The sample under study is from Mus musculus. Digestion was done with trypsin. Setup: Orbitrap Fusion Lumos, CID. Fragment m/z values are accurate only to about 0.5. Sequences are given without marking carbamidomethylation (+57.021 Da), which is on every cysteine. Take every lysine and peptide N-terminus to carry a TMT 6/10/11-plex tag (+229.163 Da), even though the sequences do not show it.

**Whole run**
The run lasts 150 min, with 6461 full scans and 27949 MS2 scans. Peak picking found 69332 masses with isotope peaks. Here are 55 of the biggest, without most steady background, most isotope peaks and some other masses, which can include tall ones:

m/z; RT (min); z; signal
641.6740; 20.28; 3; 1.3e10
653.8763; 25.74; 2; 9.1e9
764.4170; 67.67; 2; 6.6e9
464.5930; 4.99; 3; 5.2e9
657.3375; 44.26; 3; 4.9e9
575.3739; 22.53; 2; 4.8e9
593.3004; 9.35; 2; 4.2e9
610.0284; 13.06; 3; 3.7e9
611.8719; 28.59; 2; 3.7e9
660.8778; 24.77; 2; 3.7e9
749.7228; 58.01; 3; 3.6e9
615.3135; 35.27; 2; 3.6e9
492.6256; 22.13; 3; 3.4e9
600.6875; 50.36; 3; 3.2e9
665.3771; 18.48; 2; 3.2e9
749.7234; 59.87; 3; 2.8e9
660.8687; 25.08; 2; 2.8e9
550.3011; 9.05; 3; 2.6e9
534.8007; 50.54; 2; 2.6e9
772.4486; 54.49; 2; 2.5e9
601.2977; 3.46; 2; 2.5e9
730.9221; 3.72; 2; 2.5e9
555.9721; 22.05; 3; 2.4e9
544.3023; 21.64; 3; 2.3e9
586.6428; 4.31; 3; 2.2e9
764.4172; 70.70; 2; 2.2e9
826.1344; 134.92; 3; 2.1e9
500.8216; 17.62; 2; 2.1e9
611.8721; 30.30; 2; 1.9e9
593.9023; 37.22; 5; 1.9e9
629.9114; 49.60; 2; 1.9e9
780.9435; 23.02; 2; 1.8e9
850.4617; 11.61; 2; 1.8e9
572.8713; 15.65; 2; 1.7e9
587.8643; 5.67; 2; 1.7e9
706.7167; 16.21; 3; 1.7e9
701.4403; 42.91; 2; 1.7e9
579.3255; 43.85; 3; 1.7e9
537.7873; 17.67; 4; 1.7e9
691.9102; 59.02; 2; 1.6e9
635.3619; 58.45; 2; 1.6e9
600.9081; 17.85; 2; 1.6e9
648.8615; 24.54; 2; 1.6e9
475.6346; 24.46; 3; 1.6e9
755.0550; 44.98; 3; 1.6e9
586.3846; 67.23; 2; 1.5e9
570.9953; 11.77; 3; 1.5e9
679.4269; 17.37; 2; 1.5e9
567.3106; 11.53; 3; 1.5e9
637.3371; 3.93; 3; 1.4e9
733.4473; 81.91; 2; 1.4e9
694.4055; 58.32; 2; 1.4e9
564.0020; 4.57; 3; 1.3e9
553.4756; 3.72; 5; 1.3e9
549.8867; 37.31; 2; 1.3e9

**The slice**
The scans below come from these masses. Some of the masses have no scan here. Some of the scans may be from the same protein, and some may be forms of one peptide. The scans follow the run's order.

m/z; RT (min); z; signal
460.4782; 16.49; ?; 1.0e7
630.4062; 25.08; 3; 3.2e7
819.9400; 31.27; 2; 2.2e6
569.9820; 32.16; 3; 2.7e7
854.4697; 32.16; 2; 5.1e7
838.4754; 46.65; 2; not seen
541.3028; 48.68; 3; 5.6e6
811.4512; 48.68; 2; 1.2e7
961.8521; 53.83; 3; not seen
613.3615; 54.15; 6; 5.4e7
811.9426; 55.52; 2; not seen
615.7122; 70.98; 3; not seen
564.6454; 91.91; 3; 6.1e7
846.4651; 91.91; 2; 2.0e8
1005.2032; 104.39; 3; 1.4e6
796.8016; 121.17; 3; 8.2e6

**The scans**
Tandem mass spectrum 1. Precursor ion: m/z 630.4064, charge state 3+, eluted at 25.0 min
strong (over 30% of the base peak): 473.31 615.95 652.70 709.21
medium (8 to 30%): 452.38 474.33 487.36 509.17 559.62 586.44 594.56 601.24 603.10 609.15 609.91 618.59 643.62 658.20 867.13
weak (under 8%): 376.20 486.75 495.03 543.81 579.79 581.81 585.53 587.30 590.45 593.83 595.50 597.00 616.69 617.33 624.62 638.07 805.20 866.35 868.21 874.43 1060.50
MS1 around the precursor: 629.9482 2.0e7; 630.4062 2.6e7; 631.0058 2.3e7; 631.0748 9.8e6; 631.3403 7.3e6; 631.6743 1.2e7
Likeliest peptide: GKGTTITSVLPK
Posterior probability: 99%
Protein: Carbamoyl-phosphate synthase [ammonia], mitochondrial (Cps1, Q8C196)
Interpreted peaks: {"376.20": "y1+", "473.31": "y2+", "586.44": "y3+", "452.38": "b5++", "509.17": "b6++", "559.62": "b7++", "603.10": "b8++", "652.70": "b9++", "709.21": "b10++", "593.83": "b8-H2O++", "643.62": "b9-H2O++", "624.62": "parent-H2O+++", "474.33": "y2+ isotope", "587.30": "y3+ isotope"}

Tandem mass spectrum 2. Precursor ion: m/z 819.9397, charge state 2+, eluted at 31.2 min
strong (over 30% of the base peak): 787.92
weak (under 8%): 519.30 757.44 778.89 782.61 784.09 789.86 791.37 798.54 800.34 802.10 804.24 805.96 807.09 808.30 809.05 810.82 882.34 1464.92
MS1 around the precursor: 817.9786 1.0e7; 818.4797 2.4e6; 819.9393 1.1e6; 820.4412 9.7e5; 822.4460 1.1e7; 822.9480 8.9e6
Likeliest peptide: AFAM[Oxidation]TN[Deamidated]QILVER
Posterior probability: 60%
Protein: Carbamoyl-phosphate synthase [ammonia], mitochondrial (Cps1, Q8C196), if the peptide is right
Interpreted peaks: {"757.44": "y6+", "519.30": "b3+", "882.34": "b6+", "810.82": "parent-H2O++"}

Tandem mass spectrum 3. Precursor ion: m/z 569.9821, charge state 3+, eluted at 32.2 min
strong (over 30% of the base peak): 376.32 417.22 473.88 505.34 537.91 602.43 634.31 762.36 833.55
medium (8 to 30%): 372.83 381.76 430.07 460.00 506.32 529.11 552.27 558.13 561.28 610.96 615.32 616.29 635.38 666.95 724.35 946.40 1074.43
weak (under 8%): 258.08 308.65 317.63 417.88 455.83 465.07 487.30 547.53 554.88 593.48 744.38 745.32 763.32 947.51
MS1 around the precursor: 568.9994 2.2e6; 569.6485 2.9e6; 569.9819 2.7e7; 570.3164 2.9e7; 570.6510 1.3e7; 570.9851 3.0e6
Likeliest peptide: SLGQW[Dioxidation]LQEEK
Posterior probability: 90%
Protein: Carbamoyl-phosphate synthase [ammonia], mitochondrial (Cps1, Q8C196)
Interpreted peaks: {"376.32": "y1+", "505.34": "y2+", "634.31": "y3+", "317.63": "y3++", "762.36": "y4+", "381.76": "y4++", "547.53": "y6++", "430.07": "b2+", "615.32": "b4+", "833.55": "b5+", "417.22": "b5++", "946.40": "b6+", "473.88": "b6++", "1074.43": "b7+", "537.91": "b7++", "602.43": "b8++", "666.95": "b9++", "744.38": "y4-H2O+", "745.32": "y4-NH3+", "593.48": "b8-H2O++", "506.32": "y2+ isotope", "635.38": "y3+ isotope", "763.32": "y4+ isotope", "947.51": "b6+ isotope"}

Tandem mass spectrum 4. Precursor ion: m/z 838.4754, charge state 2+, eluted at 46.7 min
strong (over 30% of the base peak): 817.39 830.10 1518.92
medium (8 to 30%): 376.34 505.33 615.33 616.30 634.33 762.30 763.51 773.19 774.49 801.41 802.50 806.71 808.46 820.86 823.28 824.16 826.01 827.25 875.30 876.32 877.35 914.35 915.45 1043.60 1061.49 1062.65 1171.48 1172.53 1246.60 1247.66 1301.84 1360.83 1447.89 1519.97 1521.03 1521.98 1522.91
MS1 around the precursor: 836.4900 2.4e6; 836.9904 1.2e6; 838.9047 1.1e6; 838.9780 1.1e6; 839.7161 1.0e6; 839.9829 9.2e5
Against scan 3, the neutral mass is about 31.99 Da lighter. Shared peaks include scan 3's b4+, y1+, y2+, y3+ and y4+. Moved by the same mass: that scan's b5+ to 801.41, b6+ to 914.35.
Likeliest peptide: SLGQWLQEEK
Posterior probability: 99%
Protein: Carbamoyl-phosphate synthase [ammonia], mitochondrial (Cps1, Q8C196)
Interpreted peaks: {"376.34": "y1+", "505.33": "y2+", "634.33": "y3+", "762.30": "y4+", "1061.49": "y6+", "1246.60": "y8+", "615.33": "b4+", "801.41": "b5+", "914.35": "b6+", "1043.60": "y6-H2O+", "1172.53": "y7-NH3+"}

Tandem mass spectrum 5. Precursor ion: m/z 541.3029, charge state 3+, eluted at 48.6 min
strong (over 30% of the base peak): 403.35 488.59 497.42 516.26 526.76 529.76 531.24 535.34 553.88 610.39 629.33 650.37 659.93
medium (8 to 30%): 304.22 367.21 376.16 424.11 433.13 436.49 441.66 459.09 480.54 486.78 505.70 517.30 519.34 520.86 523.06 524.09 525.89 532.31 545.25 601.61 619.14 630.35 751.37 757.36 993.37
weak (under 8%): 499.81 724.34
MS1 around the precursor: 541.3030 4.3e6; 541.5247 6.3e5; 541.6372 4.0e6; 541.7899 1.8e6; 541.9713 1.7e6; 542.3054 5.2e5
Likeliest peptide: AFAMTNQILVER
Posterior probability: 99%
Protein: Carbamoyl-phosphate synthase [ammonia], mitochondrial (Cps1, Q8C196)
Interpreted peaks: {"304.22": "y2+", "403.35": "y3+", "516.26": "y4+", "629.33": "y5+", "757.36": "y6+", "436.49": "y7++", "486.78": "y8++", "519.34": "b3+", "650.37": "b4+", "751.37": "b5+", "433.13": "b6++", "993.37": "b7+", "497.42": "b7++", "553.88": "b8++", "610.39": "b9++", "659.93": "b10++", "724.34": "b11++", "488.59": "b7-H2O++", "601.61": "b9-H2O++", "535.34": "parent-H2O+++", "517.30": "y4+ isotope", "630.35": "y5+ isotope"}

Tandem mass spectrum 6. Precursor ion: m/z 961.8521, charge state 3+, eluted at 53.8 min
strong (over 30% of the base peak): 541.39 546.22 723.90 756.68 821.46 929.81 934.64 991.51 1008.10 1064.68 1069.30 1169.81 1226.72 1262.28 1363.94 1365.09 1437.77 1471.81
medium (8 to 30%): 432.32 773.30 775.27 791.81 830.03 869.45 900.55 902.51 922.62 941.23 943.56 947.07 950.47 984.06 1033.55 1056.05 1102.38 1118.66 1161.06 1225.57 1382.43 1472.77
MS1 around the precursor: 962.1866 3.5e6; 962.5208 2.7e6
Likeliest peptide: MANPIIGNGGAPDTTARDELGLNK
Posterior probability: 90%
Protein: Carbamoyl-phosphate synthase [ammonia], mitochondrial (Cps1, Q8C196)
Interpreted peaks: {"773.30": "y5+", "902.51": "y6+", "723.90": "y11++", "830.03": "y13++", "922.62": "y16++", "1008.10": "y18++", "1064.68": "y19++", "1169.81": "y21++", "1226.72": "y22++", "1262.28": "y23++", "432.32": "b2+", "546.22": "b3+", "869.45": "b6+", "1225.57": "b11+", "1437.77": "b13+", "991.51": "b18++", "1161.06": "y21-NH3++ or y21-H2O++"}

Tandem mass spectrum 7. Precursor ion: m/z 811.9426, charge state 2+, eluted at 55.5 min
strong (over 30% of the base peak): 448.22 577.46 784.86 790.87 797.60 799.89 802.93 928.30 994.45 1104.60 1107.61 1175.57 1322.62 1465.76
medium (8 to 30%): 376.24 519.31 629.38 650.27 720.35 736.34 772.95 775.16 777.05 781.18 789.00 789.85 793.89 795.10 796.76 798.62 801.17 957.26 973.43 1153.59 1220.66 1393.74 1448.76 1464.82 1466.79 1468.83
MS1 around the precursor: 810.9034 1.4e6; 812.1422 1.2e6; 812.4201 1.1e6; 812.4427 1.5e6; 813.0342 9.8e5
Relative to scan 5, this peptide measures about 0.98 Da heavier. Shared peaks include scan 5's b3+, b4+ and y5+.
Likeliest peptide: AFAMTNQ[Deamidated]ILVER
Posterior probability: 85%
Lower-ranked matches: AFAMTN[Deamidated]QILVER (prob. 10%)
Localization is not certain.
Protein: Carbamoyl-phosphate synthase [ammonia], mitochondrial (Cps1, Q8C196)
Interpreted peaks (best match): {"629.38": "y5+", "973.43": "y8+", "1104.60": "y9+", "1175.57": "y10+", "1322.62": "y11+", "448.22": "b2+", "519.31": "b3+", "650.27": "b4+", "994.45": "b7+", "1107.61": "b8+", "1220.66": "b9+", "1448.76": "b11+", "802.93": "parent-H2O++"}

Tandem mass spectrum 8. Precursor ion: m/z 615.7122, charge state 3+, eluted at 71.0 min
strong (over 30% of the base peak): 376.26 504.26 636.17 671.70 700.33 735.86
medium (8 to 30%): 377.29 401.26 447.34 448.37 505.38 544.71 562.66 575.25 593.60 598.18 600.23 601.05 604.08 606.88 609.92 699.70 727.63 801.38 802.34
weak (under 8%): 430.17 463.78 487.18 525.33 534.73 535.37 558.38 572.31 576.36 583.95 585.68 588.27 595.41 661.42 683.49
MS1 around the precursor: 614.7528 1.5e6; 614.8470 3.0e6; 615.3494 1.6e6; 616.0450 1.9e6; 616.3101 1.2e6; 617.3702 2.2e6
Likeliest peptide: ISTGNIITGLAAGAK
Posterior probability: 99%
Protein: Carbamoyl-phosphate synthase [ammonia], mitochondrial (Cps1, Q8C196)
Interpreted peaks: {"376.26": "y1+", "447.34": "y2+", "504.26": "y3+", "575.25": "y4+", "572.31": "y10++", "588.27": "b4+", "600.23": "b10++", "636.17": "b11++", "671.70": "b12++", "700.33": "b13++", "735.86": "b14++", "487.18": "y3-NH3+", "558.38": "y4-NH3+", "534.73": "b9-H2O++", "609.92": "parent-H2O+++", "377.29": "y1+ isotope", "505.38": "y3+ isotope"}

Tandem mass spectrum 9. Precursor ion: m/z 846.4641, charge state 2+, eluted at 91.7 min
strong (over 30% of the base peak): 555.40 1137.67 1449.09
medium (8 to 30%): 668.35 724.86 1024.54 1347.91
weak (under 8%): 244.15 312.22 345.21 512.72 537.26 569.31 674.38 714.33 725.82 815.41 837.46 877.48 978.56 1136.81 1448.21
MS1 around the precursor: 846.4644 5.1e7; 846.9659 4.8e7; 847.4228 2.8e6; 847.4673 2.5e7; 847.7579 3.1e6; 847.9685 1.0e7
Likeliest peptide: QADAVYFLPITPQ
Posterior probability: 99%
Protein: Carbamoyl-phosphate synthase [ammonia], mitochondrial (Cps1, Q8C196)
Interpreted peaks: {"244.15": "y2+", "345.21": "y3+", "555.40": "y5+", "668.35": "y6+", "815.41": "y7+", "978.56": "y8+", "714.33": "b5+", "877.48": "b6+", "1024.54": "b7+", "1137.67": "b8+", "1347.91": "b10+", "537.26": "y5-H2O+", "837.46": "parent-H2O++"}

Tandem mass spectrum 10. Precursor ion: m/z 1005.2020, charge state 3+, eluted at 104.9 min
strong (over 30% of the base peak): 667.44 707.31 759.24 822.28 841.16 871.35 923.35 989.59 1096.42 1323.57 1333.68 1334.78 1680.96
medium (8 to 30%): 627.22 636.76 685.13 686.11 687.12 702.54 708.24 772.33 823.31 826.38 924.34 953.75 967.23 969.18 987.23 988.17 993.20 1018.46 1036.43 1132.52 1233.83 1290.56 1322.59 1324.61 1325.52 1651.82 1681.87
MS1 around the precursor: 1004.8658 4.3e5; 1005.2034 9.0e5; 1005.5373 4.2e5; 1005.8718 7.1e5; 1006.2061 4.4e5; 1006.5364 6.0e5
Likeliest peptide: SVAGEVVFNTGLGGYPEALTDPAYK
Posterior probability: 90%
Protein: Carbamoyl-phosphate synthase [ammonia], mitochondrial (Cps1, Q8C196)
Interpreted peaks: {"707.31": "y4+", "822.28": "y5+", "923.35": "y6+", "1036.43": "y7+", "1333.68": "y10+", "667.44": "y10++", "772.33": "b6+", "871.35": "b7+", "1018.46": "b8+", "1132.52": "b9+", "1290.56": "b11+", "702.54": "b12++", "759.24": "b14++", "1680.96": "b15+", "841.16": "b15++", "953.75": "b17++", "989.59": "b18++", "1096.42": "b20++", "708.24": "y4+ isotope", "823.31": "y5+ isotope", "924.34": "y6+ isotope", "1334.78": "y10+ isotope", "1681.87": "b15+ isotope"}

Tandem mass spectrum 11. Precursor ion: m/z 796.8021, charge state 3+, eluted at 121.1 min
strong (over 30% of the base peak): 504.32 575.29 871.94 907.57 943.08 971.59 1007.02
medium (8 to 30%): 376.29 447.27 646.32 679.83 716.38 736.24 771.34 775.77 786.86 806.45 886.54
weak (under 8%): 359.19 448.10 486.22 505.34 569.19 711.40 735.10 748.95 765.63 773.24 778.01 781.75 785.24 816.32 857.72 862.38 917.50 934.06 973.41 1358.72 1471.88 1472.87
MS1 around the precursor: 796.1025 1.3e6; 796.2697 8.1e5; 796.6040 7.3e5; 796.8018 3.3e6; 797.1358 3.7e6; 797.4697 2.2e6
Relative to scan 8, this peptide measures about 543.27 Da heavier. The peaks in common include that scan's y1+, y2+, y3+ and y4+. Moved by the same mass, divided by the ion's charge: that scan's b10++ to 871.94 (b15++ here), b11++ to 907.57 (b16++ here), b12++ to 943.08 (b17++ here), b13++ to 971.59 (b18++ here), b14++ to 1007.02 (b19++ here).
Likeliest peptide: EPLFGISTGNIITGLAAGAK
Posterior probability: 99%
Protein: Carbamoyl-phosphate synthase [ammonia], mitochondrial (Cps1, Q8C196)
Interpreted peaks: {"376.29": "y1+", "447.27": "y2+", "504.32": "y3+", "575.29": "y4+", "646.32": "y5+", "917.50": "y8+", "569.19": "b3+", "716.38": "b4+", "886.54": "b6+", "973.41": "b7+", "1358.72": "b11+", "679.83": "b11++", "1471.88": "b12+", "736.24": "b12++", "786.86": "b13++", "871.94": "b15++", "907.57": "b16++", "943.08": "b17++", "971.59": "b18++", "1007.02": "b19++", "486.22": "y3-H2O+", "778.01": "b13-H2O++", "806.45": "b14-H2O++", "934.06": "b17-H2O++", "448.10": "y2+ isotope", "505.34": "y3+ isotope", "1472.87": "b12+ isotope"}

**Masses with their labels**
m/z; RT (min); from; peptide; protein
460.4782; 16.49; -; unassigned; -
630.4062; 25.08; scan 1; GKGTTITSVLPK; Cps1
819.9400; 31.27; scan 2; AFAM[Oxidation]TN[Deamidated]QILVER (uncertain); Cps1, if the peptide is right
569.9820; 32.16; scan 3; SLGQW[Dioxidation]LQEEK; Cps1
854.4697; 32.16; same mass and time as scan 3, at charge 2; SLGQW[Dioxidation]LQEEK; Cps1
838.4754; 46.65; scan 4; SLGQWLQEEK; Cps1
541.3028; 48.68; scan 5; AFAMTNQILVER; Cps1
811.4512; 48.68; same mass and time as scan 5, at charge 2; AFAMTNQILVER; Cps1
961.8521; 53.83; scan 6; MANPIIGNGGAPDTTARDELGLNK; Cps1
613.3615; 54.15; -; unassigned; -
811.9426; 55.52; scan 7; AFAMTNQ[Deamidated]ILVER (site uncertain); Cps1
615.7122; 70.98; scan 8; ISTGNIITGLAAGAK; Cps1
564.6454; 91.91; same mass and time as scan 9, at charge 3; QADAVYFLPITPQ; Cps1
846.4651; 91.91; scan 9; QADAVYFLPITPQ; Cps1
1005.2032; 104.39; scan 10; SVAGEVVFNTGLGGYPEALTDPAYK; Cps1
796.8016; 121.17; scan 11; EPLFGISTGNIITGLAAGAK; Cps1

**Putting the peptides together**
- Scans 1, 3, 4, 5, 6, 7, 8, 9, 10 and 11: 8 peptides of Carbamoyl-phosphate synthase [ammonia], mitochondrial (Cps1, Q8C196). These scans cover residues 66-90, 96-119, 148-157, 288-307, 401-412, 478-490 and 613-624 of its 1500 residues. Scan 2 may belong here too.